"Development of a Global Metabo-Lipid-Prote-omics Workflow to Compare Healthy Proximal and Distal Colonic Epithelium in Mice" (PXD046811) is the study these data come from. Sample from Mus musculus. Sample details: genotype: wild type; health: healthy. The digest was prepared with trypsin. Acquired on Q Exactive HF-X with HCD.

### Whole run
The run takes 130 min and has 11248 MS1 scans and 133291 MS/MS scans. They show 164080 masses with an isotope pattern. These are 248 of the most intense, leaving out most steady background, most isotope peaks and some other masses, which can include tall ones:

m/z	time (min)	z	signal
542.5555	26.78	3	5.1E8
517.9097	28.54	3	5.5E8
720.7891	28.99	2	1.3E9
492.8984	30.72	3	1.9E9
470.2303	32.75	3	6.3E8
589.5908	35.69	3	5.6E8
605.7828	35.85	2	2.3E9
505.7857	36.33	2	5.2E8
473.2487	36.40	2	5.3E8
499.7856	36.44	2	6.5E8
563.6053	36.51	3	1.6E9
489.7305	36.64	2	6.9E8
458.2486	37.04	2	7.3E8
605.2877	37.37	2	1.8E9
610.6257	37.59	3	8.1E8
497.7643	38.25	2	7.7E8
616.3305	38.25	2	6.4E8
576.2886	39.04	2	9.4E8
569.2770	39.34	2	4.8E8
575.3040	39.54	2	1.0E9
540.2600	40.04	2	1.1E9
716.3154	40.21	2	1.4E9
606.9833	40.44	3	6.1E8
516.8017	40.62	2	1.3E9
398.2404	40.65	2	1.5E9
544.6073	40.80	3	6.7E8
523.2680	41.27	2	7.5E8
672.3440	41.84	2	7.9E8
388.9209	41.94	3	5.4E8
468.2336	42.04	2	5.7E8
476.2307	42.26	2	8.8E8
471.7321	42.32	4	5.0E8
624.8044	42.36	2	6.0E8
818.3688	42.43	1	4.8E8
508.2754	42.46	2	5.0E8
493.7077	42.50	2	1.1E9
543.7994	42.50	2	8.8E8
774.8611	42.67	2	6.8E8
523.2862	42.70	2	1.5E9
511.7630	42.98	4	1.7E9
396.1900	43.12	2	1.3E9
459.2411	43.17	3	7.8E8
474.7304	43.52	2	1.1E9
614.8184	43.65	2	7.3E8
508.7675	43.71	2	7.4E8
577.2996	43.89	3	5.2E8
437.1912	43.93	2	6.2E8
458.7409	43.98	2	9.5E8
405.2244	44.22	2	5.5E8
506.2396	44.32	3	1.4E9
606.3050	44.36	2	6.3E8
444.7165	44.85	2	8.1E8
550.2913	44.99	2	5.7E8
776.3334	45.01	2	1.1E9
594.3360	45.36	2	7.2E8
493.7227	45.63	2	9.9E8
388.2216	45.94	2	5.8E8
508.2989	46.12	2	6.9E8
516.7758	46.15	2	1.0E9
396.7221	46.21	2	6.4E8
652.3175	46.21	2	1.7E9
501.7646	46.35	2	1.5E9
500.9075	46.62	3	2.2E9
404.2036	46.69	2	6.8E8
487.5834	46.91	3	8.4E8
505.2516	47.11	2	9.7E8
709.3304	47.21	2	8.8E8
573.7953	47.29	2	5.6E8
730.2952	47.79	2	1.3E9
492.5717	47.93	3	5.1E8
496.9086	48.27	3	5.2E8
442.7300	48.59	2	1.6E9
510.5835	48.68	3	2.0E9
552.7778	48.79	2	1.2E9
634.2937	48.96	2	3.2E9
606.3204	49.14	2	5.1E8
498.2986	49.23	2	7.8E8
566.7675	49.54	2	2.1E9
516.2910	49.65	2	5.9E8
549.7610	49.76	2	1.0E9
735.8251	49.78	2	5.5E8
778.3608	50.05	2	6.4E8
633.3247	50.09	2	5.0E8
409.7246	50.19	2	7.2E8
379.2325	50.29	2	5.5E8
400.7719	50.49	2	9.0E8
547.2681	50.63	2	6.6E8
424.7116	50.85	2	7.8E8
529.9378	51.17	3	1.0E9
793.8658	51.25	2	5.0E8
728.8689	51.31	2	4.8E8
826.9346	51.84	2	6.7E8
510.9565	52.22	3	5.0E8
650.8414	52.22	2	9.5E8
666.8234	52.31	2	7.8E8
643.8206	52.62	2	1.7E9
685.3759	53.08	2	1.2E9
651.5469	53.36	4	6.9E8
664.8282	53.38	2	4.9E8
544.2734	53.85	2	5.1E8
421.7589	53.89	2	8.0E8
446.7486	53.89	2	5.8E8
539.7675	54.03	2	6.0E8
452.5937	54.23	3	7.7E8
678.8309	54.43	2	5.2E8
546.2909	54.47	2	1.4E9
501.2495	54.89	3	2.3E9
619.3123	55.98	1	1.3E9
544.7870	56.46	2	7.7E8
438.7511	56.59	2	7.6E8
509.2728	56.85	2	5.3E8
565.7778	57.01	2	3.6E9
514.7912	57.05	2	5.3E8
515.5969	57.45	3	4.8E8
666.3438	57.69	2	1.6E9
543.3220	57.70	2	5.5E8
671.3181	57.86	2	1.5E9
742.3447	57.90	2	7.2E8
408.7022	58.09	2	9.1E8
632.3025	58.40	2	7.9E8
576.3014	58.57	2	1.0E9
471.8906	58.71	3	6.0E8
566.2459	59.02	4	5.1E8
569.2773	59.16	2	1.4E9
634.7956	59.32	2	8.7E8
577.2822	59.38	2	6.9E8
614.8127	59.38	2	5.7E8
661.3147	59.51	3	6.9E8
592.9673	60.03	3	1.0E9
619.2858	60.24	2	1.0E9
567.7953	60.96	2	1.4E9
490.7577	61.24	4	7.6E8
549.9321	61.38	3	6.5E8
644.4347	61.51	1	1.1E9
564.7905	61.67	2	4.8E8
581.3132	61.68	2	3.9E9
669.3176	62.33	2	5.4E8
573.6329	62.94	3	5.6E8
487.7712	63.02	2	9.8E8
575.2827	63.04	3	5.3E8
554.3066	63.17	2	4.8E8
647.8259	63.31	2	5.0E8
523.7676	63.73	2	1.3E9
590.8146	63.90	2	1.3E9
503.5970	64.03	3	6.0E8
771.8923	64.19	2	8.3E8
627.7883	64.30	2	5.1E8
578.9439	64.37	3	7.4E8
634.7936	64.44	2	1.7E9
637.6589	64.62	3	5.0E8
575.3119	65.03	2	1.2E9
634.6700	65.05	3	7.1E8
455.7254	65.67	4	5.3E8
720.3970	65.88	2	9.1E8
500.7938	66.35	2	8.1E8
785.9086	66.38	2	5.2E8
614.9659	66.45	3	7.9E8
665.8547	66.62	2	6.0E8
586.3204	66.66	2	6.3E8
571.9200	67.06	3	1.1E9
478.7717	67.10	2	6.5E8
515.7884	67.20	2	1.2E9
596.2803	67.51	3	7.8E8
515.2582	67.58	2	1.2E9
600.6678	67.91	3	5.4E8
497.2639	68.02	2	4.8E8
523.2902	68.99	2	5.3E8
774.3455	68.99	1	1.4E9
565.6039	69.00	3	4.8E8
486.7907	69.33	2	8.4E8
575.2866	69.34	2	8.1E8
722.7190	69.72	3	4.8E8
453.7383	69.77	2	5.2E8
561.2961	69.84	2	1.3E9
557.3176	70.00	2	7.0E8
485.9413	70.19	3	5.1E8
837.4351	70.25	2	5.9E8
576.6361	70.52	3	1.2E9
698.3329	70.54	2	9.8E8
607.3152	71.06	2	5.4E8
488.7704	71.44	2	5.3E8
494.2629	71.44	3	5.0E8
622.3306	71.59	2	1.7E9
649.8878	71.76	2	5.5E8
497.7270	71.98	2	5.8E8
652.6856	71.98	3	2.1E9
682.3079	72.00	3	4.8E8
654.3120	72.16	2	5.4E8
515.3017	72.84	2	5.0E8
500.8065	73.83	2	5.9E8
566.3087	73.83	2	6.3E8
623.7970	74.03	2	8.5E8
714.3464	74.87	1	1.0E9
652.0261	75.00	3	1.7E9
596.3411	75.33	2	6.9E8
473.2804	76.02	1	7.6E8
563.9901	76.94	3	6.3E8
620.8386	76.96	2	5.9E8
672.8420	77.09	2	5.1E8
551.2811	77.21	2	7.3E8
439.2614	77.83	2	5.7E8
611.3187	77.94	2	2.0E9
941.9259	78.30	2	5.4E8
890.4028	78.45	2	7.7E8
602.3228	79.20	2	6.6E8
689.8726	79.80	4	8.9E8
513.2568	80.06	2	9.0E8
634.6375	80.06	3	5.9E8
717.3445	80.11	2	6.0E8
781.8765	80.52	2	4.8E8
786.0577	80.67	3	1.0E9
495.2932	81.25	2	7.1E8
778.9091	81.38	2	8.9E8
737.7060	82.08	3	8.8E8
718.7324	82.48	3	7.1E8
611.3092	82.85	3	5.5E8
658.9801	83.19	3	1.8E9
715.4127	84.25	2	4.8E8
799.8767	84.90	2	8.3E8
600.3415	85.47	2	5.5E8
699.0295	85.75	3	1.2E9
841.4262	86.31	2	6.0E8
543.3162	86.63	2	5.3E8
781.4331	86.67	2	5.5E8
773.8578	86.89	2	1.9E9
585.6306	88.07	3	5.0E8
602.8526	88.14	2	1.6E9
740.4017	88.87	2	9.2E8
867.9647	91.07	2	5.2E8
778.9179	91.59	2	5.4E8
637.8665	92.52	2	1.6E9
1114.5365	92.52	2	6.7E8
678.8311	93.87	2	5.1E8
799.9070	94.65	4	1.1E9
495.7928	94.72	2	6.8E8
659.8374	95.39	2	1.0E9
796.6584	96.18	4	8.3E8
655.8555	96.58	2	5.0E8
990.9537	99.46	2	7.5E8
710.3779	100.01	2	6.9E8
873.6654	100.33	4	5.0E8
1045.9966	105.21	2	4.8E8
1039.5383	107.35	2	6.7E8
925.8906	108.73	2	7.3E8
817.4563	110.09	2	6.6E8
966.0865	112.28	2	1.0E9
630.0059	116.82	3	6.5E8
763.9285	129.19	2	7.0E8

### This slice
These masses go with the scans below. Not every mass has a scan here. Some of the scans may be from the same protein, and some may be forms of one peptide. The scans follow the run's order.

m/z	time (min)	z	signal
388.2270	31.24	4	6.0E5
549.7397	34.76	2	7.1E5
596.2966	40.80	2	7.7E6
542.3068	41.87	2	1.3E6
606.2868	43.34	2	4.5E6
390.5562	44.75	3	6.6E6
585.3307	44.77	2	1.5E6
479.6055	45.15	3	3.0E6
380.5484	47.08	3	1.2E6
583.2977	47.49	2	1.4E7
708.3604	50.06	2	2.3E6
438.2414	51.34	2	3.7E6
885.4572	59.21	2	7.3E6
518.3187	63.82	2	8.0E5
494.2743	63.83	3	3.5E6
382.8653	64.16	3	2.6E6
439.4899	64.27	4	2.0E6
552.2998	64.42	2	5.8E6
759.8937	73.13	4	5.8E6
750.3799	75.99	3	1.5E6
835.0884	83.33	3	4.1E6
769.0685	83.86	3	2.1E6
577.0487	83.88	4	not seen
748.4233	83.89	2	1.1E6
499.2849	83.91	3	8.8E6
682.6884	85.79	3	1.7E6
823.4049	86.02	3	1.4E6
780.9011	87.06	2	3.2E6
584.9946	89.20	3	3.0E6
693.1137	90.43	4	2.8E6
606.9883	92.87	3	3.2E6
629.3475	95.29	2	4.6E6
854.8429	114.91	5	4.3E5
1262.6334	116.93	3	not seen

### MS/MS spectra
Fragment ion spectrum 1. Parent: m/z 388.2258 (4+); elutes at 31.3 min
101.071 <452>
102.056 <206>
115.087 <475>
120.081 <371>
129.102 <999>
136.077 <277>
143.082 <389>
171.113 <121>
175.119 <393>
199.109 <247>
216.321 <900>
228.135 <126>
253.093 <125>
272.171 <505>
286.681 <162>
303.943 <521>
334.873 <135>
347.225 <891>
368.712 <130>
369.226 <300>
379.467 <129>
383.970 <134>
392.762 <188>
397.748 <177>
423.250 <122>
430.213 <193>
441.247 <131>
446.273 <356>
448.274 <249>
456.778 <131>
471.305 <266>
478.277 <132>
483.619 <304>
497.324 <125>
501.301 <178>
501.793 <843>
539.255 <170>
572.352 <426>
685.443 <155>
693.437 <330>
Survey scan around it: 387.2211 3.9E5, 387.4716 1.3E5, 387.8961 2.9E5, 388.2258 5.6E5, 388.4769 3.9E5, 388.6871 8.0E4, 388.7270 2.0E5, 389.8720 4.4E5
Ranking:
1. TGKHDVQVLTAKPR (0.99)
Protein: Chondroitin sulfate proteoglycan 4 (Cspg4, Q8VHY0)
Peak annotations: imm(Q) = 101.071, y1 = 175.119, y2 = 272.171, y5²⁺ = 286.681, p-NH3⁴⁺ = 383.970, y7²⁺ = 392.762, y8-NH3²⁺ = 448.274, y8²⁺ = 456.778, y4 = 471.305, y13³⁺ = 483.619, y9-H2O²⁺ = 497.324, b5 = 539.255, y5 = 572.352, y6 = 685.443

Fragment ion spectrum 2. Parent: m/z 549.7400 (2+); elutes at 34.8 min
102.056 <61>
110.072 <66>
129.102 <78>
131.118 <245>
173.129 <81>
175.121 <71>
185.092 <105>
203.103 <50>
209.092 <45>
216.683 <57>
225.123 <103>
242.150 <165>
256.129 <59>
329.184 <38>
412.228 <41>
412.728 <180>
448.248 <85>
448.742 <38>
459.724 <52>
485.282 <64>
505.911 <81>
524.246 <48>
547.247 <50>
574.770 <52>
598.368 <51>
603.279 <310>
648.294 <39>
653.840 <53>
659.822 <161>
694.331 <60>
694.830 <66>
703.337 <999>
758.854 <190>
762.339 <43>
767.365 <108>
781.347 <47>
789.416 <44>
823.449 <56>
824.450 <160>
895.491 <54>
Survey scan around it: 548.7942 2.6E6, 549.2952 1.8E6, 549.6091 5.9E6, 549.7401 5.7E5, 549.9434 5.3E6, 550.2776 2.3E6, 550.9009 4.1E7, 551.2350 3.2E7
Ranking:
1. TSEAADDSFR (0.90)
Protein: Chondroitin sulfate proteoglycan 4 (Cspg4, Q8VHY0)
Peak annotations: imm(E) = 102.056, y1 = 175.121, y4 = 524.246, y7 = 781.347

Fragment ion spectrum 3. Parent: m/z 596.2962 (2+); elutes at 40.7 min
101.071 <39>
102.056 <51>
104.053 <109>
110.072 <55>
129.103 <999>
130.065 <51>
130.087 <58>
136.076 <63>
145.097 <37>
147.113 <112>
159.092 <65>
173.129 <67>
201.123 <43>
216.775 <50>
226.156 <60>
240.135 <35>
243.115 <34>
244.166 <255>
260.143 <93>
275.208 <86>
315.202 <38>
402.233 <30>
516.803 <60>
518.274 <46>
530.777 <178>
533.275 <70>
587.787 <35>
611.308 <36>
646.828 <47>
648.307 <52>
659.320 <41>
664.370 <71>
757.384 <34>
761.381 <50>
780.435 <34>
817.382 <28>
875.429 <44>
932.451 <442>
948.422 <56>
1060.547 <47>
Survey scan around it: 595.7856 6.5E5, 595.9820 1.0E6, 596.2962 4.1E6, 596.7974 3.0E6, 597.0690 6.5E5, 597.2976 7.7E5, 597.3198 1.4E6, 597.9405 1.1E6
Ranking:
1. MKGNLDMSAPK (0.99)
Protein: AHNAK nucleoprotein (Ahnak, E9Q616)
Peak annotations: imm(M) = 104.053, y1-H2O = 129.103, y1-NH3 = 130.087, y1 = 147.113, y2-H2O = 226.156, b2-NH3 = 243.115, y2 = 244.166, b2 = 260.143, y3 = 315.202, y4 = 402.233, y10²⁺ = 530.777, y5 = 533.275, p-NH3²⁺ = 587.787, y6 = 648.307, b6 = 659.320, y7 = 761.381, y8 = 875.429, y9 = 932.451, b9 = 948.422, y10 = 1060.547

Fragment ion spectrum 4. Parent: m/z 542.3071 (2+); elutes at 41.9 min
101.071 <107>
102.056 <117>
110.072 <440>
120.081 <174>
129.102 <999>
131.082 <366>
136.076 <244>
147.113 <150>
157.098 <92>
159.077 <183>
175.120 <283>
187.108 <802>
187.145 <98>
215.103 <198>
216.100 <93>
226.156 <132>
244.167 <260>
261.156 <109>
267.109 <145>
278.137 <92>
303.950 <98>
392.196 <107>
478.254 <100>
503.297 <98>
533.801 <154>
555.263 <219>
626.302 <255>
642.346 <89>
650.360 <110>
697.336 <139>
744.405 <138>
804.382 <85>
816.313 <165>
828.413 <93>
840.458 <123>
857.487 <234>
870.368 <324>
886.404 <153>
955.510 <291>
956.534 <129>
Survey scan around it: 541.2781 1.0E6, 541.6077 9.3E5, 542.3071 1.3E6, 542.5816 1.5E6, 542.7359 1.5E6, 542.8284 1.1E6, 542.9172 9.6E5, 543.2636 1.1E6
Ranking:
1. KPDVDITAPK (0.99)
Protein: AHNAK nucleoprotein (Ahnak, E9Q616)
Peak annotations: y1-H2O = 129.102, y1 = 147.113, b2 = 226.156, y2 = 244.167, b5²⁺ = 278.137, y9²⁺ = 478.254, p-NH3²⁺ = 533.801, b6-H2O = 650.360, b8 = 840.458, y9 = 955.510
Another precursor seems to contribute: DVDEAYMNK/2 at m/z 542.73, with b2 = 215.103, y2 = 261.156, y3 = 392.196, y4 = 555.263, y5 = 626.302, y7 = 870.368

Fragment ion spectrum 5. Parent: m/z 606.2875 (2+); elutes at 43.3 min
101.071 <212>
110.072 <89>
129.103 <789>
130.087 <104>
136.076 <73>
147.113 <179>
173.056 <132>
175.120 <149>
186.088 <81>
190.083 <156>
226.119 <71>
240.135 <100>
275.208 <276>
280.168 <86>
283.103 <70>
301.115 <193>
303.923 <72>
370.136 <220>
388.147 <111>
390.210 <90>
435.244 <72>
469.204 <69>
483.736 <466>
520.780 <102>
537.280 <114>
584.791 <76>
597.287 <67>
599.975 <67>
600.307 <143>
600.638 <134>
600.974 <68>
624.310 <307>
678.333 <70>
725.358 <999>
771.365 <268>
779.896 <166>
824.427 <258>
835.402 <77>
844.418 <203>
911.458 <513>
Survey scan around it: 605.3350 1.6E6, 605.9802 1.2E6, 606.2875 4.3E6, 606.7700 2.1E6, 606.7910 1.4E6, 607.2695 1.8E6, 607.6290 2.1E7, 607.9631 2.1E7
Ranking:
1. DGQSVTSFSQR (0.99)
Protein: Chondroitin sulfate proteoglycan 4 (Cspg4, Q8VHY0)
Peak annotations: imm(Q) = 101.071, b2 = 173.056, y1 = 175.120, internal GQ = 186.088, b3-H2O = 283.103, b3 = 301.115, b4-H2O = 370.136, b4 = 388.147, y3 = 390.210, b5-H2O = 469.204, y4 = 537.280, p-H2O²⁺ = 597.287, y5 = 624.310, y6 = 725.358, y7 = 824.427, y8 = 911.458

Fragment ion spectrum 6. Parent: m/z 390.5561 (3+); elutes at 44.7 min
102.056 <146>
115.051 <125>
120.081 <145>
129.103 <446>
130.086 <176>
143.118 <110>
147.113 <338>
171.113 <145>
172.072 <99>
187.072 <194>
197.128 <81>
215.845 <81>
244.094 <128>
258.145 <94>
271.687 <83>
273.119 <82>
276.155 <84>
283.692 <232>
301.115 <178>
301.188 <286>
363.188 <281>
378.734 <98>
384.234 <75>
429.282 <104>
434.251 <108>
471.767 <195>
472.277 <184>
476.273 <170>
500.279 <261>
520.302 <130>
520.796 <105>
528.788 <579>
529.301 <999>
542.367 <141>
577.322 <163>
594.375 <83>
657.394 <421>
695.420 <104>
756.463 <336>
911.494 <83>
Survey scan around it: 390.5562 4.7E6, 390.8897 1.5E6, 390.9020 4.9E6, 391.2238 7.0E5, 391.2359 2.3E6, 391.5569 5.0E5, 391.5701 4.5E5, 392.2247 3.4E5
Ranking:
1. LGGGEVDLKGPK (0.99)
Protein: AHNAK nucleoprotein (Ahnak, E9Q616)
Peak annotations: imm(E) = 102.056, internal GG = 115.051, y1-H2O = 129.103, y1-NH3 = 130.086, a2 = 143.118, y1 = 147.113, b2 = 171.113, internal GGG = 172.072, internal GE = 187.072, internal GGE = 244.094, y5²⁺ = 271.687, internal GGGE = 301.115, y3 = 301.188, y7²⁺ = 378.734, y4 = 429.282, y8-H2O²⁺ = 434.251, y9²⁺ = 471.767, y10²⁺ = 500.279, y11²⁺ = 528.788, y5 = 542.367, y6 = 657.394, y7 = 756.463
Another precursor seems to contribute: LNRPLTLSEK/3 at m/z 390.90, with y2 = 276.155, y3 = 363.188, b3 = 384.234, y4 = 476.273, y5 = 577.322, b5 = 594.375, b6 = 695.420

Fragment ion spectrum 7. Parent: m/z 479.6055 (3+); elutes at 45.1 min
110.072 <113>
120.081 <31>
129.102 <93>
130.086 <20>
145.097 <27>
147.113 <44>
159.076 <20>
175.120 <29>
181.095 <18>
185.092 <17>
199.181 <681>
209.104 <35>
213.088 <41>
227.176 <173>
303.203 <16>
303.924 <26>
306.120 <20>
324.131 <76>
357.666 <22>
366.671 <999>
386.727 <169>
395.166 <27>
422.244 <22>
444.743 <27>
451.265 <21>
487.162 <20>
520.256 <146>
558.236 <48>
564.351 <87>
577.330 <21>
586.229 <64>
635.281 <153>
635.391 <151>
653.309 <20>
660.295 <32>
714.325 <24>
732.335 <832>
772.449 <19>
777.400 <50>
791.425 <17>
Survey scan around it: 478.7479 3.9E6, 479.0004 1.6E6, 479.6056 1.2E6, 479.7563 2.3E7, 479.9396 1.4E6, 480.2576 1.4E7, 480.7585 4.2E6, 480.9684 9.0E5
Ranking:
1. ATFIKVPQNPHGK (0.40)
Protein: Nucleolin (Ncl, P09405), if the peptide is right
Peak annotations: imm(H) = 110.072, imm(F) = 120.081, y1-H2O = 129.102, y1-NH3 = 130.086, a2 = 145.097, y1 = 147.113, y11³⁺ = 422.244, y7 = 777.400

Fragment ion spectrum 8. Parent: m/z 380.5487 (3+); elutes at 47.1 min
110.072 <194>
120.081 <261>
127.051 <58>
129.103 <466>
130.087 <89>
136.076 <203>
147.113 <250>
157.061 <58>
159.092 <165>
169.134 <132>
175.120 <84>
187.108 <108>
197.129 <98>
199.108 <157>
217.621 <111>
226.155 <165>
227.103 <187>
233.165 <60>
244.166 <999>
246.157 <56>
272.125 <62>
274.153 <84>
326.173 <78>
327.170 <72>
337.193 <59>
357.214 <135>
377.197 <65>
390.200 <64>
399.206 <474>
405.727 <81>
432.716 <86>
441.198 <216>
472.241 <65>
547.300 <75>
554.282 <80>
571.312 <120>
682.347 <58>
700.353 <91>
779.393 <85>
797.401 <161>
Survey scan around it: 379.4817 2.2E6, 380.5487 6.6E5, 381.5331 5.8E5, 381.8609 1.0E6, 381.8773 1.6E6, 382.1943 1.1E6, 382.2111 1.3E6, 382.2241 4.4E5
Ranking:
1. VPEVDIKDPK (0.90)
Protein: AHNAK nucleoprotein (Ahnak, E9Q616)
Peak annotations: y1-H2O = 129.103, y1-NH3 = 130.087, y1 = 147.113, a2 = 169.134, b2 = 197.129, y2-H2O = 226.155, y2 = 244.166, b3 = 326.173, internal DIK = 357.214, internal PEVD = 441.198, internal DIKD = 472.241, internal PEVDI = 554.282

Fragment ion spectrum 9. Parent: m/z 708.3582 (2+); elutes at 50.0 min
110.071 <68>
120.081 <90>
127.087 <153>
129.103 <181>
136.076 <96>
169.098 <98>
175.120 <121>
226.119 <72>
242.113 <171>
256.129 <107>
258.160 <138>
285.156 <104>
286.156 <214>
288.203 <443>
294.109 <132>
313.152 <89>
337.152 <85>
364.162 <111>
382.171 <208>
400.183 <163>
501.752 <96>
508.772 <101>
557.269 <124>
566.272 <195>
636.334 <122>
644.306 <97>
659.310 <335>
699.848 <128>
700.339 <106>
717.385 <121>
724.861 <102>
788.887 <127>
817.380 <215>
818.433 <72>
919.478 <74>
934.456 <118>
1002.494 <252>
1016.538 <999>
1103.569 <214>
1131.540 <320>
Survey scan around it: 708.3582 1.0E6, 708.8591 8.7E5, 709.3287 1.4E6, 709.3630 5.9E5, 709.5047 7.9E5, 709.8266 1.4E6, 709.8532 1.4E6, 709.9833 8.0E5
Ranking:
1. SGPASPTTGSAVDIR (0.99)
Protein: AHNAK nucleoprotein (Ahnak, E9Q616)
Peak annotations: internal PA = 169.098, y1 = 175.120, internal GPA = 226.119, b3 = 242.113, internal PAS = 256.129, a4 = 285.156, y2 = 288.203, b4 = 313.152, b5-H2O = 382.171, b5 = 400.183, y10²⁺ = 508.772, y13²⁺ = 636.334, p-NH3²⁺ = 699.848, y7 = 717.385, y8 = 818.433, y9 = 919.478, y10 = 1016.538, y11 = 1103.569

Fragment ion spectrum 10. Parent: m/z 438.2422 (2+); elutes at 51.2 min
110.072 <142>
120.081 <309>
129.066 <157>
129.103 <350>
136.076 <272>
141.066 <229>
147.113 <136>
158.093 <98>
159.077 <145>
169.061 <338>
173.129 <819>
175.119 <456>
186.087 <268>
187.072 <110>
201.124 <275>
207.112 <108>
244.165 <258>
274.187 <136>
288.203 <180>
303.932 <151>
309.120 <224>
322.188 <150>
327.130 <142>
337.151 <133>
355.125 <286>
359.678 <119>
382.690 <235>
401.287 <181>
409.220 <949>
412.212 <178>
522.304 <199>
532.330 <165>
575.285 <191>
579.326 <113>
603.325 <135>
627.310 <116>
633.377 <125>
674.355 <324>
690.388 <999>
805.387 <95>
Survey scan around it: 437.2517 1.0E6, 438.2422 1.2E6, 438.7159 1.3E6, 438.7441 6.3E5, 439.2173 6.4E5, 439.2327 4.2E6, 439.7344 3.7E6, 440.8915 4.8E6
Ranking:
1. GQGTMLLR (0.99)
Protein: Chondroitin sulfate proteoglycan 4 (Cspg4, Q8VHY0)
Peak annotations: a2 = 158.093, b2-NH3 = 169.061, y1 = 175.119, b2 = 186.087, y2 = 288.203, b4-NH3 = 327.130, y3 = 401.287, y4 = 532.330, y5 = 633.377

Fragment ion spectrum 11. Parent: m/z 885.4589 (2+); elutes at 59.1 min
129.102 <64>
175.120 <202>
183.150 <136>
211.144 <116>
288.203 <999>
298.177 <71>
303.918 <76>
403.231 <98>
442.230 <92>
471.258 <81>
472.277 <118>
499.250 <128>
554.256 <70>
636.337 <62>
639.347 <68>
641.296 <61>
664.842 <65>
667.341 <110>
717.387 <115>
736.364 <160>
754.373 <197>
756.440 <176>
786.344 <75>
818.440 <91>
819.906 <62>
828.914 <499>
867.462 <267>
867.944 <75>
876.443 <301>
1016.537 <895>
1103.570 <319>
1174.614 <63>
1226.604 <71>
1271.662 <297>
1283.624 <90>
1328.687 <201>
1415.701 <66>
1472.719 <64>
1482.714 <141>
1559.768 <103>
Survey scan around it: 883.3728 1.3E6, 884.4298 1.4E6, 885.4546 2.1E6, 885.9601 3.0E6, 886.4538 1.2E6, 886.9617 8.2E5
Relative to scan 9, this peptide measures about 354.20 Da heavier. Recurring here: scan 9's y1, y2, y7, y8, y10, y11 and y13²⁺. Moved by the same mass: that scan's b4 to 667.341 (b8 here), b5 to 754.373 (b9 here).
Ranking:
1. LPSGSGPASPTTGSAVDIR (0.99)
Protein: AHNAK nucleoprotein (Ahnak, E9Q616)
Peak annotations: y1 = 175.120, a2 = 183.150, b2 = 211.144, y2 = 288.203, b3 = 298.177, y3 = 403.231, b5 = 442.230, a6 = 471.258, b6 = 499.250, y13²⁺ = 636.337, a8 = 639.347, y14²⁺ = 664.842, b8 = 667.341, y7 = 717.387, b9-H2O = 736.364, b9 = 754.373, y8 = 818.440, y18-H2O²⁺ = 819.906, y18²⁺ = 828.914, p-H2O²⁺ = 876.443, y10 = 1016.537, y11 = 1103.570, y12 = 1174.614, y13 = 1271.662, y14 = 1328.687, y15 = 1415.701, b17 = 1482.714, y17 = 1559.768

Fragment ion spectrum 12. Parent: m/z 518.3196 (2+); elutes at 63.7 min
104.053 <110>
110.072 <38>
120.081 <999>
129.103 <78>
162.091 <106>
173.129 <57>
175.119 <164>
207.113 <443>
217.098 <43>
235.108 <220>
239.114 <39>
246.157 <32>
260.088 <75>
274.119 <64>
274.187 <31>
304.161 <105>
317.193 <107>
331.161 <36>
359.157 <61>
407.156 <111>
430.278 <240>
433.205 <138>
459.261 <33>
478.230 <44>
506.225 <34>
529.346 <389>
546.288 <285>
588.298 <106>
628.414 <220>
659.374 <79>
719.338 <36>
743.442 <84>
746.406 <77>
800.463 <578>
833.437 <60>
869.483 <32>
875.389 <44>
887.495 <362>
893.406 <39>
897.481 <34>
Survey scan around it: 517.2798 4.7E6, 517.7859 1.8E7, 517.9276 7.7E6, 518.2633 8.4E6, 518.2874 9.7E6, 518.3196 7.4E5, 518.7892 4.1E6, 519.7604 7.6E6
Ranking:
1. THLVSIPLR (0.90)
Protein: Actin filament-associated protein 1 (Afap1, Q80YS6)
Peak annotations: imm(H) = 110.072, y1 = 175.119, b2 = 239.114, b6-H2O²⁺ = 317.193

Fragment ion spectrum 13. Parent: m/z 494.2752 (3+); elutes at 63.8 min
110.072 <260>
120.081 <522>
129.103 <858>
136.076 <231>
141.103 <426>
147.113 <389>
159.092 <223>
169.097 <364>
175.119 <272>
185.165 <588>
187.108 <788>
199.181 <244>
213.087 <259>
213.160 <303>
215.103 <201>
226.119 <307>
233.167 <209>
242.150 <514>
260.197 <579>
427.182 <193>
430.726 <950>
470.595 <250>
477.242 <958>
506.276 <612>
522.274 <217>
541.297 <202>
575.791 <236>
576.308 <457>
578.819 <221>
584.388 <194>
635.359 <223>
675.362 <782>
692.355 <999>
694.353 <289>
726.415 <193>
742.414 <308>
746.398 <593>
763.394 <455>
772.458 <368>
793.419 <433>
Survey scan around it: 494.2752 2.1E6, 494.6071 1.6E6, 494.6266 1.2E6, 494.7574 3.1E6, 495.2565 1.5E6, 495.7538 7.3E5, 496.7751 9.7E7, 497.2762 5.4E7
Ranking:
1. APDVDIKGPNVDIK (0.90)
Protein: AHNAK nucleoprotein (Ahnak, E9Q616)
Peak annotations: y1-H2O = 129.103, a2 = 141.103, y1 = 147.113, b2 = 169.097, y2 = 260.197, y13³⁺ = 470.595, y10-NH3²⁺ = 541.297, y7 = 742.414
Another precursor seems to contribute: SQIHDIVLVGGSTR/3 at m/z 494.61, with y1 = 175.119, y5 = 477.242, y6 = 576.308, b6 = 694.353, b7 = 793.419

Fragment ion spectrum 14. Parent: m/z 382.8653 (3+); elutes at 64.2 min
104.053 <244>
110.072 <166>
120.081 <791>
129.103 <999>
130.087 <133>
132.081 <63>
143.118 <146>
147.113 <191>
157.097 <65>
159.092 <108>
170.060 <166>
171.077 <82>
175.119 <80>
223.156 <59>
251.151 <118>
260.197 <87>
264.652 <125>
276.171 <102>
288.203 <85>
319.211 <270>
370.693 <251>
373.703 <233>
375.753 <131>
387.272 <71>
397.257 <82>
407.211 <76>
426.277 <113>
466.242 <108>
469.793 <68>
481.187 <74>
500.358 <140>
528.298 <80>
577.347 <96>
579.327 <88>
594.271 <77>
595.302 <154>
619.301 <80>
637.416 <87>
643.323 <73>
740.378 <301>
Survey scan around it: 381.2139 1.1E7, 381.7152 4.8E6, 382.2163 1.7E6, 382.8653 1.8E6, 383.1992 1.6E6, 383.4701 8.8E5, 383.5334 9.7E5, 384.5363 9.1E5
Ranking:
1. FKMPDMHIK (0.99)
Protein: AHNAK nucleoprotein (Ahnak, E9Q616)
Peak annotations: imm(M) = 104.053, imm(H) = 110.072, imm(F) = 120.081, y1-H2O = 129.103, y1-NH3 = 130.087, y1 = 147.113, internal HI-CO = 223.156, internal HI = 251.151, y2 = 260.197, y4²⁺ = 264.652, b2 = 276.171, y6²⁺ = 370.693, y3 = 397.257, b3 = 407.211, internal PDMH = 481.187, y4 = 528.298, internal PDMHI = 594.271, y5 = 643.323, y6 = 740.378

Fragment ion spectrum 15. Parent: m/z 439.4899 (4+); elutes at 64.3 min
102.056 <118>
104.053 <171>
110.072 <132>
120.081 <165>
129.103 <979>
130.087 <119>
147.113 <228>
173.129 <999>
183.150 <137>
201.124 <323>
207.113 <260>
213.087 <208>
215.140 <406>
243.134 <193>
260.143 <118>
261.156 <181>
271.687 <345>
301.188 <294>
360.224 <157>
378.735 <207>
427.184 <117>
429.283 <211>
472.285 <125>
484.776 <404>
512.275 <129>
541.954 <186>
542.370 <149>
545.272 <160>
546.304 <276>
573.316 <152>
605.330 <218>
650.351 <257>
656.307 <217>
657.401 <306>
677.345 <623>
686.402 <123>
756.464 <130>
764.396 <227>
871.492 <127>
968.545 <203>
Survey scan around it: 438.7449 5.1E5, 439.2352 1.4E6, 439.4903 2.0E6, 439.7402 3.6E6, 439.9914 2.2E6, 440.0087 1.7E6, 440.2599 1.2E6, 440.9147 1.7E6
Ranking:
1. IEGEMKVPDVDIKGPK (0.99)
Protein: AHNAK nucleoprotein (Ahnak, E9Q616)
Peak annotations: imm(E) = 102.056, imm(M) = 104.053, y1-H2O = 129.103, y1-NH3 = 130.087, y1 = 147.113, a2 = 215.140, b2 = 243.134, y5²⁺ = 271.687, y3 = 301.188, y7²⁺ = 378.735, internal PDVD = 427.184, y4 = 429.283, y9²⁺ = 484.776, y5 = 542.370, y6 = 657.401, y7 = 756.464, y8 = 871.492, y9 = 968.545

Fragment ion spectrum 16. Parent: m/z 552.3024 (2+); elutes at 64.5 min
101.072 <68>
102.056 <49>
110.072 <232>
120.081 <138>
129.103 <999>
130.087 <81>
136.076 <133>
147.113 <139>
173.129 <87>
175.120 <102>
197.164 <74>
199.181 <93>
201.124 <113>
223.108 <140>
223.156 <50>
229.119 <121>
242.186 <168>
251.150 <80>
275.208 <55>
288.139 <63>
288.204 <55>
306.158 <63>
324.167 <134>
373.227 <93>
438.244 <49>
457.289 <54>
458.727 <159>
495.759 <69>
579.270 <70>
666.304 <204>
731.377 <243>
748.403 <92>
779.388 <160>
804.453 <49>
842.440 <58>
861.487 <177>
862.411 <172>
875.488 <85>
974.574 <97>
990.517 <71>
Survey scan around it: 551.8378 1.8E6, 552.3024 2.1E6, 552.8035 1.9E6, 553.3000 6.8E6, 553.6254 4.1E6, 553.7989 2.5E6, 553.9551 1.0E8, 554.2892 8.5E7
Ranking:
1. LKMPEMNIK (0.99)
Protein: AHNAK nucleoprotein (Ahnak, E9Q616)
Peak annotations: imm(E) = 102.056, y1-H2O = 129.103, y1-NH3 = 130.087, y1 = 147.113, b2 = 242.186, b3 = 373.227, y8²⁺ = 495.759, y6 = 731.377, y7 = 862.411, y8 = 990.517

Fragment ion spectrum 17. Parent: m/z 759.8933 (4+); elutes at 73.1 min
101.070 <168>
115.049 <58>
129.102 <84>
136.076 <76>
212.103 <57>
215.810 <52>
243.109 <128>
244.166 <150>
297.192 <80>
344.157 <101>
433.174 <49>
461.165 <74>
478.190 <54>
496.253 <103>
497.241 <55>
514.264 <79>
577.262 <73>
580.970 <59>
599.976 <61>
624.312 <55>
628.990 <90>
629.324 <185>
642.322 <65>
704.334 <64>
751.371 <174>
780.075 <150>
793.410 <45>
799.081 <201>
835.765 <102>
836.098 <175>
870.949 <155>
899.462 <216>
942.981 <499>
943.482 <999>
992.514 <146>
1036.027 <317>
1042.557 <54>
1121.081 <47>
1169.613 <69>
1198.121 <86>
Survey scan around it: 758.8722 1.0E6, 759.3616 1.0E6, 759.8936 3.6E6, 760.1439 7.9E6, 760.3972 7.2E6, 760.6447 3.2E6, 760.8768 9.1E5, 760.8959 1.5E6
Ranking:
1. GGQTGLQGPGLSVSGPQGHLESESGKVTFPK (0.90)
Protein: AHNAK nucleoprotein (Ahnak, E9Q616)
Peak annotations: imm(Q) = 101.070, b2 = 115.049, y1-H2O = 129.102, internal GPG = 212.103, b3 = 243.109, y2 = 244.166, b4 = 344.157, b6-H2O = 496.253, b6-NH3 = 497.241, b6 = 514.264, y16³⁺ = 580.970, y17³⁺ = 599.976, b7-H2O = 624.312, y18³⁺ = 628.990, y18³⁺ 13C = 629.324, b7 = 642.322, y23³⁺ = 780.075, y24³⁺ = 799.081, y16²⁺ = 870.949, y17²⁺ = 899.462, y18²⁺ = 942.981, y18²⁺ 13C = 943.482, y19²⁺ = 992.514, y20²⁺ = 1036.027, y22²⁺ = 1121.081, y23²⁺ = 1169.613, y24²⁺ = 1198.121

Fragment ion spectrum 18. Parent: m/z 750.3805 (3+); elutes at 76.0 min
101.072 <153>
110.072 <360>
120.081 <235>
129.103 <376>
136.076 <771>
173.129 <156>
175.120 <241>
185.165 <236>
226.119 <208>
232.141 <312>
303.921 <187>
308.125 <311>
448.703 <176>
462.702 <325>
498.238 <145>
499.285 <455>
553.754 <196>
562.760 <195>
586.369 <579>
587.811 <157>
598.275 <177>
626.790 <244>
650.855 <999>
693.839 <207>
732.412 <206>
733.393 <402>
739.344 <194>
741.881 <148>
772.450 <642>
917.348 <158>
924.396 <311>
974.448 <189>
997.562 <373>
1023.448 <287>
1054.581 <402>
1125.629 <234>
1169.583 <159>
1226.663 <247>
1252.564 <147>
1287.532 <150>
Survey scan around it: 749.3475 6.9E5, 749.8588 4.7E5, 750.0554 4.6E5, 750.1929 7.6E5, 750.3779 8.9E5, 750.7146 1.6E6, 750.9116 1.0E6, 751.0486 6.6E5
Ranking:
1. SGNEVHYHVTAGPQWGQLLR (0.90)
Protein: Chondroitin sulfate proteoglycan 4 (Cspg4, Q8VHY0)
Peak annotations: imm(Q) = 101.072, imm(H) = 110.072, imm(Y) = 136.076, y1 = 175.120, internal PQ = 226.119, b8²⁺ = 462.702, y8²⁺ = 499.285, b10-H2O²⁺ = 553.754, b10²⁺ = 562.760, y5 = 586.369, b11²⁺ = 598.275, b12²⁺ = 626.790, b14²⁺ = 739.344, y6 = 772.450, b8 = 924.396, y8 = 997.562, y9 = 1054.581, y10 = 1125.629, y11 = 1226.663, b12 = 1252.564

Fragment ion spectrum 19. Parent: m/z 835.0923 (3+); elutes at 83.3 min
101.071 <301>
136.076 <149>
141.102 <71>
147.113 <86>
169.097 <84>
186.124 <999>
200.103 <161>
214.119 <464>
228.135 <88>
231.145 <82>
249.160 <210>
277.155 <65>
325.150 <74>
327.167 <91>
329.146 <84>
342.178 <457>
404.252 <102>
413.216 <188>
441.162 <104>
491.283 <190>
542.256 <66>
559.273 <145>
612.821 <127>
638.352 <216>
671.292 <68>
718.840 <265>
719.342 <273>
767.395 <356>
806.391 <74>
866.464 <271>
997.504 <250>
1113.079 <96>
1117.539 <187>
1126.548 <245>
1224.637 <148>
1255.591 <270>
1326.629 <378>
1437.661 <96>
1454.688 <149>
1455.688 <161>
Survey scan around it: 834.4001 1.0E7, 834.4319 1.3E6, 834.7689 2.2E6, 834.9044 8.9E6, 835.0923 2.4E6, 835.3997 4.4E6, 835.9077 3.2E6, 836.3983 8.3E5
Ranking:
1. ADLDISGTKVEVSAPDVSIEGSEGK (0.60)
Protein: AHNAK nucleoprotein (Ahnak, E9Q616), if the peptide is right
Peak annotations: y1 = 147.113, y2-H2O = 186.124, y11²⁺ = 559.273, y8 = 806.391, y11 = 1117.539
Another precursor seems to contribute: NVQAEEMVEFSSGLK/2 at m/z 834.40, with b2 = 214.119, b3 = 342.178, y4 = 404.252, b4 = 413.216, y5 = 491.283, b5 = 542.256, y6 = 638.352, y7 = 767.395, y8 = 866.464, y9 = 997.504, y10 = 1126.548, y11 = 1255.591, y12 = 1326.629, y13 = 1454.688

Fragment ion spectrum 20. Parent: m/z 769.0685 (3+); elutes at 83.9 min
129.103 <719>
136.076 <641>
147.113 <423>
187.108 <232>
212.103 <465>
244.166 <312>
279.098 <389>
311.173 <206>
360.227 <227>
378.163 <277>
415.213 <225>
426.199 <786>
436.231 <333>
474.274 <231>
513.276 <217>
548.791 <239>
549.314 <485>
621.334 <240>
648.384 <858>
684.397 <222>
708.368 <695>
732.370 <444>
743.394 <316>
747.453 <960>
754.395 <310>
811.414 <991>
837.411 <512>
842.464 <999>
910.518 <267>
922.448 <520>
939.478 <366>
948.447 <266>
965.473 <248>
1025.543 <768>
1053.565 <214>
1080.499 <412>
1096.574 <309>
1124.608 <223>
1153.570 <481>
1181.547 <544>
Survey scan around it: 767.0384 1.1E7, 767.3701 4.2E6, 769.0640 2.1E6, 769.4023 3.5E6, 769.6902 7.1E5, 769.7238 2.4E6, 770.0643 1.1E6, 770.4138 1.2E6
Ranking:
1. SAKLDIDVPNVDVQGPELHMK (0.90)
Protein: AHNAK nucleoprotein (Ahnak, E9Q616)
Peak annotations: y1-H2O = 129.103, y1 = 147.113, internal VPN = 311.173, y3 = 415.213, internal DVPN = 426.199, y13²⁺ = 732.370, b7 = 743.394, y6 = 754.395, y7 = 811.414, b8 = 842.464, y8-NH3 = 922.448, y8 = 939.478, b10 = 1053.565, y10 = 1153.570
Another precursor seems to contribute: GAHGIIVVYDVTDQESFNNVK/3 at m/z 769.06, with y3 = 360.227, b5 = 436.231, b6 = 549.314, y5 = 621.334, b7 = 648.384, y6 = 708.368, b8 = 747.453, y7 = 837.411, b9 = 910.518, y8 = 965.473, b10 = 1025.543, y9 = 1080.499, b11 = 1124.608, y10 = 1181.547

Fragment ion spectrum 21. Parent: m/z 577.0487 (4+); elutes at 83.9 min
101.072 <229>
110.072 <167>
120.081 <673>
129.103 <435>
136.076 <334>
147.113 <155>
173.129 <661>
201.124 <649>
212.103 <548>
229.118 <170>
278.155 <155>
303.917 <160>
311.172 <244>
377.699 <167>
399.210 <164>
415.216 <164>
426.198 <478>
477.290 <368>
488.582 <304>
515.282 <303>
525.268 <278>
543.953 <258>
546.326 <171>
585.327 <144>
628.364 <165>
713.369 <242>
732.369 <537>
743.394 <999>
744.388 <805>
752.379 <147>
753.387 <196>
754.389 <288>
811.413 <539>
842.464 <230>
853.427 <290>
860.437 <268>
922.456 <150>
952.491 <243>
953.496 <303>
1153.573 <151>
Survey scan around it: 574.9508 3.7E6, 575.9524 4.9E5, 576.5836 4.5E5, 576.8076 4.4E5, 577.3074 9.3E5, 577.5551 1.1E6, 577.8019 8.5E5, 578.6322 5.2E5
The same neutral mass as scan 20, at another charge and at about the same time. The peaks in common include scan 20's b7, b8, y1, y3, y6, y7, y10 and y13²⁺.
Ranking:
1. SAKLDIDVPNVDVQGPELHMK (0.90)
Protein: AHNAK nucleoprotein (Ahnak, E9Q616)
Peak annotations: imm(Q) = 101.072, imm(H) = 110.072, y1-H2O = 129.103, y1 = 147.113, y2 = 278.155, internal VPN = 311.172, y6²⁺ = 377.699, y3 = 415.216, internal DVPN = 426.198, y13³⁺ = 488.582, b5 = 515.282, internal PNVDV = 525.268, b6 = 628.364, y13²⁺ = 732.369, b7 = 743.394, y6 = 754.389, y7 = 811.413, b8 = 842.464, y8-NH3 = 922.456, y10 = 1153.573

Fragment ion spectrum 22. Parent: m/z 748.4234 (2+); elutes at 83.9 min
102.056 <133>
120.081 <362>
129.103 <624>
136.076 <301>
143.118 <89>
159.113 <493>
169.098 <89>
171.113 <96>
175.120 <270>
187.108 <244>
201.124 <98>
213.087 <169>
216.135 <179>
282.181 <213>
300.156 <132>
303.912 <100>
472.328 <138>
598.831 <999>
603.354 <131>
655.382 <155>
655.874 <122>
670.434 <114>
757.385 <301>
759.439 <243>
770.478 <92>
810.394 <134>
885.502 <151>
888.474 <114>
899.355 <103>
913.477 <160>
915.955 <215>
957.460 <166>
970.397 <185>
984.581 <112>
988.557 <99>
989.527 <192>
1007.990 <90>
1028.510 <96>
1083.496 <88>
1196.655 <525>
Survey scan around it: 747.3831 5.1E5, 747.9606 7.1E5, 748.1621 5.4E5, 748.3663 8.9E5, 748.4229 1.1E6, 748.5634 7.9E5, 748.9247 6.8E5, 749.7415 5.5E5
Ranking:
1. VSLPDVDLDLKGPK (0.90)
Protein: AHNAK nucleoprotein (Ahnak, E9Q616)
Peak annotations: y1-H2O = 129.103, a2 = 159.113, b2-H2O = 169.098, b2 = 187.108, b3-H2O = 282.181, y11²⁺ = 598.831, y7 = 770.478, y8 = 885.502, y9 = 984.581, y11 = 1196.655

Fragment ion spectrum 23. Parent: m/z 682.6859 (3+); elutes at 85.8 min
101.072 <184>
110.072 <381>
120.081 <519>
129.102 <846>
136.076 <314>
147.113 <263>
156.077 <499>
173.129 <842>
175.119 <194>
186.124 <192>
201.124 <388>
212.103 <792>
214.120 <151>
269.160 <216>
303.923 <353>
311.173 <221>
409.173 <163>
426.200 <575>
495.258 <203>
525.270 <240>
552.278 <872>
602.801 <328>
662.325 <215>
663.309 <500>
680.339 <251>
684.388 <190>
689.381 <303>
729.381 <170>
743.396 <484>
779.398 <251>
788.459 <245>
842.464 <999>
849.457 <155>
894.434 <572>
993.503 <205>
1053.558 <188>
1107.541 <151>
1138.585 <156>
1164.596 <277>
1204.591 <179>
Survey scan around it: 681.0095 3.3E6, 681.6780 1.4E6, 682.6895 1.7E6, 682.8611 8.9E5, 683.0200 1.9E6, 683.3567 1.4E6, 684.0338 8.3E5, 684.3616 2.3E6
Against scan 21, this peptide measures about 259.13 Da lighter. Recurring here: scan 21's b7 and b8. Moved by the same mass, divided by the ion's charge: scan 21's y6 to 495.258 (y4 here), y7 to 552.278 (y5 here), y10 to 894.434 (y8 here), y13²⁺ to 602.801 (y11²⁺ here).
Ranking:
1. SAKLDIDVPNVDVQGPELH (0.99)
Protein: AHNAK nucleoprotein (Ahnak, E9Q616)
Peak annotations: imm(Q) = 101.072, imm(H) = 110.072, y1 = 156.077, internal NV-CO = 186.124, internal PN = 212.103, internal NV = 214.120, y2 = 269.160, internal VPN = 311.173, internal DVPN = 426.200, y4 = 495.258, internal PNVDV = 525.270, y5 = 552.278, y11²⁺ = 602.801, y6-H2O = 662.325, y6-NH3 = 663.309, y6 = 680.339, b7 = 743.396, y7 = 779.398, b8 = 842.464, y8 = 894.434, y9 = 993.503, b10 = 1053.558, y10 = 1107.541, y11 = 1204.591

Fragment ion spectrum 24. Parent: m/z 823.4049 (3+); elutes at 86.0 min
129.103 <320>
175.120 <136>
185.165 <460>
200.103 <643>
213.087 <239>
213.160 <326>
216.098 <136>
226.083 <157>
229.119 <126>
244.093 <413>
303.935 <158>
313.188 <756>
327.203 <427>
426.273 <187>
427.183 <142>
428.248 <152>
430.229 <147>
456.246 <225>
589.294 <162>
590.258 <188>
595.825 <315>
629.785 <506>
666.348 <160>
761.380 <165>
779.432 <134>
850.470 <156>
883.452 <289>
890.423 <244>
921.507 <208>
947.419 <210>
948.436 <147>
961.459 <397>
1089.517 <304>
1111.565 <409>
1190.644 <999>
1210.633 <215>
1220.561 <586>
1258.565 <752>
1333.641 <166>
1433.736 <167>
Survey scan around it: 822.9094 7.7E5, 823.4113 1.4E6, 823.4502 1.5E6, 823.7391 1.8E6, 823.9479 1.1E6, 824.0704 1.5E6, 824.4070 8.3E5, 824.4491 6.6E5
Ranking:
1. GELKGPSVDVEVPDVDLEC(cam)PDAK (0.90)
Protein: AHNAK nucleoprotein (Ahnak, E9Q616)
Peak annotations: y1-H2O = 129.103, internal PDVD = 427.183, b4 = 428.248, y4 = 430.229, y5 = 590.258, y11²⁺ = 629.785, y21³⁺ = 761.380, b9 = 883.452, y8 = 947.419, b11 = 1111.565, b12 = 1210.633, y11 = 1258.565

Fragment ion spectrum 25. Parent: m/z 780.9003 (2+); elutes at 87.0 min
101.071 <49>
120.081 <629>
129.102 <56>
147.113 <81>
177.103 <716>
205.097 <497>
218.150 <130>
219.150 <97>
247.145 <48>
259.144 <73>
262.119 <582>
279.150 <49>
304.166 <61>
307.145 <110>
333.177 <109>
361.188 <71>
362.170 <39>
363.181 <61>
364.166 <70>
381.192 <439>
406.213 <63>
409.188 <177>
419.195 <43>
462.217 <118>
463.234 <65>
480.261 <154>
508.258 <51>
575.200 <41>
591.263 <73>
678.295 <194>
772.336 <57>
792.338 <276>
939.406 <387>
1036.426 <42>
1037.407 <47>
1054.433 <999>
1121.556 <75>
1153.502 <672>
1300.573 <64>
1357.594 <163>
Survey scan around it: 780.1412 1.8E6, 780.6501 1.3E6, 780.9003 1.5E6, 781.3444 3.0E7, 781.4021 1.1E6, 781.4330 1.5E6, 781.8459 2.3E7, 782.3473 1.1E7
Ranking:
1. TPQISMSDIDLNVK (0.60)
Protein: AHNAK nucleoprotein (Ahnak, E9Q616), if the peptide is right
Peak annotations: imm(Q) = 101.071, y1-H2O = 129.102, y1 = 147.113, y10 = 1121.556
Another precursor seems to contribute: GFGFVDFNSEEDAK/2 at m/z 781.34, with b2 = 205.097, y2 = 218.150, b3 = 262.119, y3 = 333.177, b4 = 409.188, y4 = 462.217, b5 = 508.258, y5 = 591.263, y6 = 678.295, y7 = 792.338, y8 = 939.406, y9 = 1054.433, y10 = 1153.502, y11 = 1300.573, y12 = 1357.594

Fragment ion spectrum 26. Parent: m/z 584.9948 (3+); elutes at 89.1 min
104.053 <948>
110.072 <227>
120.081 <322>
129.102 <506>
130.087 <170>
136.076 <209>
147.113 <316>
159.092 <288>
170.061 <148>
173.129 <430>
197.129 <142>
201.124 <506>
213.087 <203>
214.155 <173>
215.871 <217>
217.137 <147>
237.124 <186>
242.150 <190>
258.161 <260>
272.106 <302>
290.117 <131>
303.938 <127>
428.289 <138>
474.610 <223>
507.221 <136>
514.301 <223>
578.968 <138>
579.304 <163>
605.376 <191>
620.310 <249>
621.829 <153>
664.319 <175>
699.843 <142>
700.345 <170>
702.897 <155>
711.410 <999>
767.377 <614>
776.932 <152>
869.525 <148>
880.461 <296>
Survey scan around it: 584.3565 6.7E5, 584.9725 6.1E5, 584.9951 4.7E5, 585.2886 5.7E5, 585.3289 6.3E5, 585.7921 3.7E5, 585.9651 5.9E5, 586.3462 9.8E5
Ranking:
1. ISMPDLNLNLKGPNVK (0.90)
Protein: AHNAK nucleoprotein (Ahnak, E9Q616)
Peak annotations: imm(M) = 104.053, y1-H2O = 129.102, y1-NH3 = 130.087, y1 = 147.113, a2 = 173.129, b2 = 201.124, y13³⁺ = 474.610, y5 = 514.301, y11²⁺ = 605.376, y13-NH3²⁺ = 702.897, y13²⁺ = 711.410, y14²⁺ = 776.932, y8 = 869.525

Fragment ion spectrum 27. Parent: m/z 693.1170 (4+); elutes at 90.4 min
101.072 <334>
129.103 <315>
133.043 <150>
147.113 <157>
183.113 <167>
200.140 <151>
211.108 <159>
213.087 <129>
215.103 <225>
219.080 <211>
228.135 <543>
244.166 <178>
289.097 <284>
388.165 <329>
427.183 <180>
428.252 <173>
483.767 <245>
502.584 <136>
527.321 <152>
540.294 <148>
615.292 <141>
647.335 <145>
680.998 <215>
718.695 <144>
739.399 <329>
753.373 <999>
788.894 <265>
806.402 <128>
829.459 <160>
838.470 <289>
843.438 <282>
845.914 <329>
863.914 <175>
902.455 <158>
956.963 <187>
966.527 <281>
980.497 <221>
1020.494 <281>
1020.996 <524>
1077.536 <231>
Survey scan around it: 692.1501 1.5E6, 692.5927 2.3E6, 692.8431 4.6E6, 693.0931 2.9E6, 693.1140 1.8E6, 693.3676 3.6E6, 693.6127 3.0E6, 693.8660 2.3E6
Ranking:
1. VDIKAPDVQLNAPDVDVHGPEWNLK (0.90)
Protein: AHNAK nucleoprotein (Ahnak, E9Q616)
Peak annotations: imm(Q) = 101.072, y1-H2O = 129.103, y1 = 147.113, internal KA = 200.140, internal PD = 213.087, b2 = 215.103, internal VQ = 228.135, internal PDVD = 427.183, internal DIKA = 428.252, b9²⁺ = 483.767, y13³⁺ = 502.584, b5 = 527.321, y11²⁺ = 647.335, b7 = 739.399, y13²⁺ = 753.373, y14²⁺ = 788.894, b8 = 838.470, y7 = 843.438, y15²⁺ = 845.914, y16²⁺ = 902.455, b9 = 966.527, y8 = 980.497

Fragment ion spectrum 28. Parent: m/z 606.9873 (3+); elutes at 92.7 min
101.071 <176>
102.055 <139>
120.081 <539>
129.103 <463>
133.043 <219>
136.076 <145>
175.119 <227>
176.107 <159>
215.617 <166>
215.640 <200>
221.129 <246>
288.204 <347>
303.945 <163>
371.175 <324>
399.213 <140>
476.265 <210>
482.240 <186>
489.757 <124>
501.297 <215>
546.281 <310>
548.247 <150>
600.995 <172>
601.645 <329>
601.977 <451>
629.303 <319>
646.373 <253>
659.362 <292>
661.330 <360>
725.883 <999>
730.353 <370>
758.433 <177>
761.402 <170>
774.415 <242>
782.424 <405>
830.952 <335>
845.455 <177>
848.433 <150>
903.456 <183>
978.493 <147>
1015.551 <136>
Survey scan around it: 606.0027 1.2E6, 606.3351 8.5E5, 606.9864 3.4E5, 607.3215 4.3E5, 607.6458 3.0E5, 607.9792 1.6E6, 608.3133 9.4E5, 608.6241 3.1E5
Ranking:
1. FTQAQLDSGLVLFSHR (0.90)
Protein: Chondroitin sulfate proteoglycan 4 (Cspg4, Q8VHY0)
Peak annotations: imm(Q) = 101.071, imm(F) = 120.081, y1 = 175.119, a2 = 221.129, y3 = 399.213, y4 = 546.281, y5 = 659.362, y6 = 758.433
Another precursor seems to contribute: RFDEILEASDGIMVAR/3 at m/z 607.98, with y4 = 476.265, b4 = 548.247, y6 = 646.373, b5 = 661.330, y7 = 761.402, b6 = 774.415, y8 = 848.433, b7 = 903.456

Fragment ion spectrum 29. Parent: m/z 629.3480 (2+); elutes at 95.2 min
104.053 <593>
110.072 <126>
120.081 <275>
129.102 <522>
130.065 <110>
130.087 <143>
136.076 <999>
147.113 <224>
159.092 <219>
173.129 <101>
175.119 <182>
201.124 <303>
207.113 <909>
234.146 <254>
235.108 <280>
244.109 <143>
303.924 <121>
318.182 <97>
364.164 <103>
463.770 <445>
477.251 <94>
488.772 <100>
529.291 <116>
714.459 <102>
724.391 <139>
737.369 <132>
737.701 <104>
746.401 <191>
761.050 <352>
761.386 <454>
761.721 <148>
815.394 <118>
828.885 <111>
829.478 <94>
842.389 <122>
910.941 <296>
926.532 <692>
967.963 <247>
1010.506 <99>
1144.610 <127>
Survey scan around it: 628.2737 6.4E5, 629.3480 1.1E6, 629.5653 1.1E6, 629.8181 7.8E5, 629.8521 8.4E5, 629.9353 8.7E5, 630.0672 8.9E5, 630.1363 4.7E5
Relative to scan 26, the neutral mass is about 495.28 Da lighter. Shared peaks include that scan's b2 and y1. Moved by the same mass, divided by the ion's charge: that scan's y13²⁺ to 463.770 (y8²⁺ here), y14²⁺ to 529.291 (y9²⁺ here).
Ranking:
1. ISMPDLNLNLK (0.99)
Protein: AHNAK nucleoprotein (Ahnak, E9Q616)
Peak annotations: imm(M) = 104.053, y1-H2O = 129.102, y1-NH3 = 130.087, y1 = 147.113, a2 = 173.129, b2 = 201.124, y8²⁺ = 463.770, y9²⁺ = 529.291, y6 = 714.459, y7 = 829.478, y8 = 926.532, y10 = 1144.610

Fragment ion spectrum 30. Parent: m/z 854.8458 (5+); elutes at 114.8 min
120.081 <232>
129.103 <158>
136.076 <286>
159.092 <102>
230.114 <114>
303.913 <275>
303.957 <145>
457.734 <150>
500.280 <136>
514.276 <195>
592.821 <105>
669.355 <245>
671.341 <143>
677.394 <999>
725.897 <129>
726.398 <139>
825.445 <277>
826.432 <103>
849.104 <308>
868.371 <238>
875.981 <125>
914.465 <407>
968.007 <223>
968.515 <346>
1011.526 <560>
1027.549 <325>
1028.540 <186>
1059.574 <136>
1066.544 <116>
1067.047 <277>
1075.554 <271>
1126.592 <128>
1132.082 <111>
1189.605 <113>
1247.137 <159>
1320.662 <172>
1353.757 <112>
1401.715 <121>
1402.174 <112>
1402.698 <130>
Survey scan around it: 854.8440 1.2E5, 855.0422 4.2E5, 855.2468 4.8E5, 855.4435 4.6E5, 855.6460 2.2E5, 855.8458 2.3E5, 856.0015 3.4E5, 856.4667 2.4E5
Ranking:
1. TGVVKEGDQIVGATIYFDNLQSGEVTQLLNTMGHHTVGLK (0.60)
Protein: AHNAK nucleoprotein (Ahnak, E9Q616), if the peptide is right
Peak annotations: imm(F) = 120.081, y1-H2O = 129.103, imm(Y) = 136.076, internal TQ = 230.114, b9²⁺ = 457.734, b10²⁺ = 514.276, b14-H2O²⁺ = 669.355, b15-H2O²⁺ = 725.897, b15-NH3²⁺ = 726.398, y15²⁺ = 825.445, b9 = 914.465, y18²⁺ = 968.007, y18²⁺ 13C = 968.515, y19²⁺ = 1011.526, b10 = 1027.549, y20-H2O²⁺ = 1066.544, y20-NH3²⁺ = 1067.047, y20²⁺ = 1075.554, b11 = 1126.592, y21²⁺ = 1132.082, y25²⁺ = 1401.715

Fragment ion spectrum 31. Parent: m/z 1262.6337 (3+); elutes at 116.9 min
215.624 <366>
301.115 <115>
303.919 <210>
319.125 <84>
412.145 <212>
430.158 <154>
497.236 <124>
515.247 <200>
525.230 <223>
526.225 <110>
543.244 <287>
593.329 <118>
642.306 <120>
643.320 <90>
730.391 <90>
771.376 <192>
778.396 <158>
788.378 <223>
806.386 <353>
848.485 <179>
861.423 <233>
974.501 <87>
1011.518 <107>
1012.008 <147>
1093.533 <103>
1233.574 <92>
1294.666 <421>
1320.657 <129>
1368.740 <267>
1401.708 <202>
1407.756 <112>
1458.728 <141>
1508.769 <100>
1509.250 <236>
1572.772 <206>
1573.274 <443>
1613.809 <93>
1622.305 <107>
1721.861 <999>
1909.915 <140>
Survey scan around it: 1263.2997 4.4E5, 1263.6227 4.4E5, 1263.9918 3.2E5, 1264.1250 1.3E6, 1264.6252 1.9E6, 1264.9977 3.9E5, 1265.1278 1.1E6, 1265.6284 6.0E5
Ranking:
1. EGDQIVGATIYFDNLQSGEVTQLLNTMGHHTVGLK (0.60)
Protein: AHNAK nucleoprotein (Ahnak, E9Q616), if the peptide is right
Peak annotations: internal GDQ = 301.115, b4-H2O = 412.145, b4 = 430.158, a5 = 515.247, b5-H2O = 525.230, b5-NH3 = 526.225, b5 = 543.244, b6 = 642.306, y8 = 848.485, y19²⁺ = 1011.518, y25²⁺ = 1401.708, y27²⁺ = 1508.769, y29²⁺ = 1572.772, y29²⁺ 13C = 1573.274, y30-NH3²⁺ = 1613.809, y30²⁺ = 1622.305

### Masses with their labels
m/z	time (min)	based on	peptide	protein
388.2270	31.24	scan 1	TGKHDVQVLTAKPR	Cspg4
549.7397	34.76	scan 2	TSEAADDSFR	Cspg4
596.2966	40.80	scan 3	MKGNLDMSAPK	Ahnak
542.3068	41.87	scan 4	KPDVDITAPK	Ahnak
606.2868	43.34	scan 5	DGQSVTSFSQR	Cspg4
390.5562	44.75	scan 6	LGGGEVDLKGPK	Ahnak
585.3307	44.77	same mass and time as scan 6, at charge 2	LGGGEVDLKGPK	Ahnak
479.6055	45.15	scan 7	ATFIKVPQNPHGK (only a guess)	Ncl, if the peptide is right
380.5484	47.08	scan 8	VPEVDIKDPK	Ahnak
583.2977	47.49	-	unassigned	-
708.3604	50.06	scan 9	SGPASPTTGSAVDIR	Ahnak
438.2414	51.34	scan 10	GQGTMLLR	Cspg4
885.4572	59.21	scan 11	LPSGSGPASPTTGSAVDIR	Ahnak
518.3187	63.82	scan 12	THLVSIPLR	Afap1
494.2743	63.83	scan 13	APDVDIKGPNVDIK	Ahnak
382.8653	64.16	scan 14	FKMPDMHIK	Ahnak
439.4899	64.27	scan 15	IEGEMKVPDVDIKGPK	Ahnak
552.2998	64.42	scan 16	LKMPEMNIK	Ahnak
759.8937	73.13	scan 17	GGQTGLQGPGLSVSGPQGHLESESGKVTFPK	Ahnak
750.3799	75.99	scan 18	SGNEVHYHVTAGPQWGQLLR	Cspg4
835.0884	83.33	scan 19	ADLDISGTKVEVSAPDVSIEGSEGK (uncertain)	Ahnak, if the peptide is right
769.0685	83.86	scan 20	SAKLDIDVPNVDVQGPELHMK	Ahnak
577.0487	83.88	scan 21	SAKLDIDVPNVDVQGPELHMK	Ahnak
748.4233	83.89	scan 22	VSLPDVDLDLKGPK	Ahnak
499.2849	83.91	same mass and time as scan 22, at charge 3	VSLPDVDLDLKGPK	Ahnak
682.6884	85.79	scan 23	SAKLDIDVPNVDVQGPELH	Ahnak
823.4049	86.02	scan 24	GELKGPSVDVEVPDVDLEC(cam)PDAK	Ahnak
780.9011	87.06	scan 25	TPQISMSDIDLNVK (uncertain)	Ahnak, if the peptide is right
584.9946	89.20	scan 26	ISMPDLNLNLKGPNVK	Ahnak
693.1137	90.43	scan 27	VDIKAPDVQLNAPDVDVHGPEWNLK	Ahnak
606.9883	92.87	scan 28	FTQAQLDSGLVLFSHR	Cspg4
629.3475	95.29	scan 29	ISMPDLNLNLK	Ahnak
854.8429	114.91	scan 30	TGVVKEGDQIVGATIYFDNLQSGEVTQLLNTMGHHTVGLK (uncertain)	Ahnak, if the peptide is right
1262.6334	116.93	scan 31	EGDQIVGATIYFDNLQSGEVTQLLNTMGHHTVGLK (uncertain)	Ahnak, if the peptide is right

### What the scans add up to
- Scans 1, 2, 5, 10, 18 and 28: 6 peptides of Chondroitin sulfate proteoglycan 4 (Cspg4, Q8VHY0). These scans cover residues 268-275, 870-879, 1165-1195, 1539-1554 and 2257-2270 of its 2327 residues.
- Scans 3, 4, 6, 8, 9, 11, 13, 14, 15, 16, 17, 20, 21, 22, 23, 24, 26, 27 and 29: 18 peptides of AHNAK nucleoprotein (Ahnak, E9Q616). These scans cover residues 209-227, 855-875, 933-941, 1066-1090, 1097-1110, 1219-1234, 1994-2016, 2947-2962, 3103-3112, 3177-3201, 3558-3567, 4225-4233, 4715-4726 and 5403-5433 of its 5656 residues. Scans 19, 25, 30 and 31 may belong here too.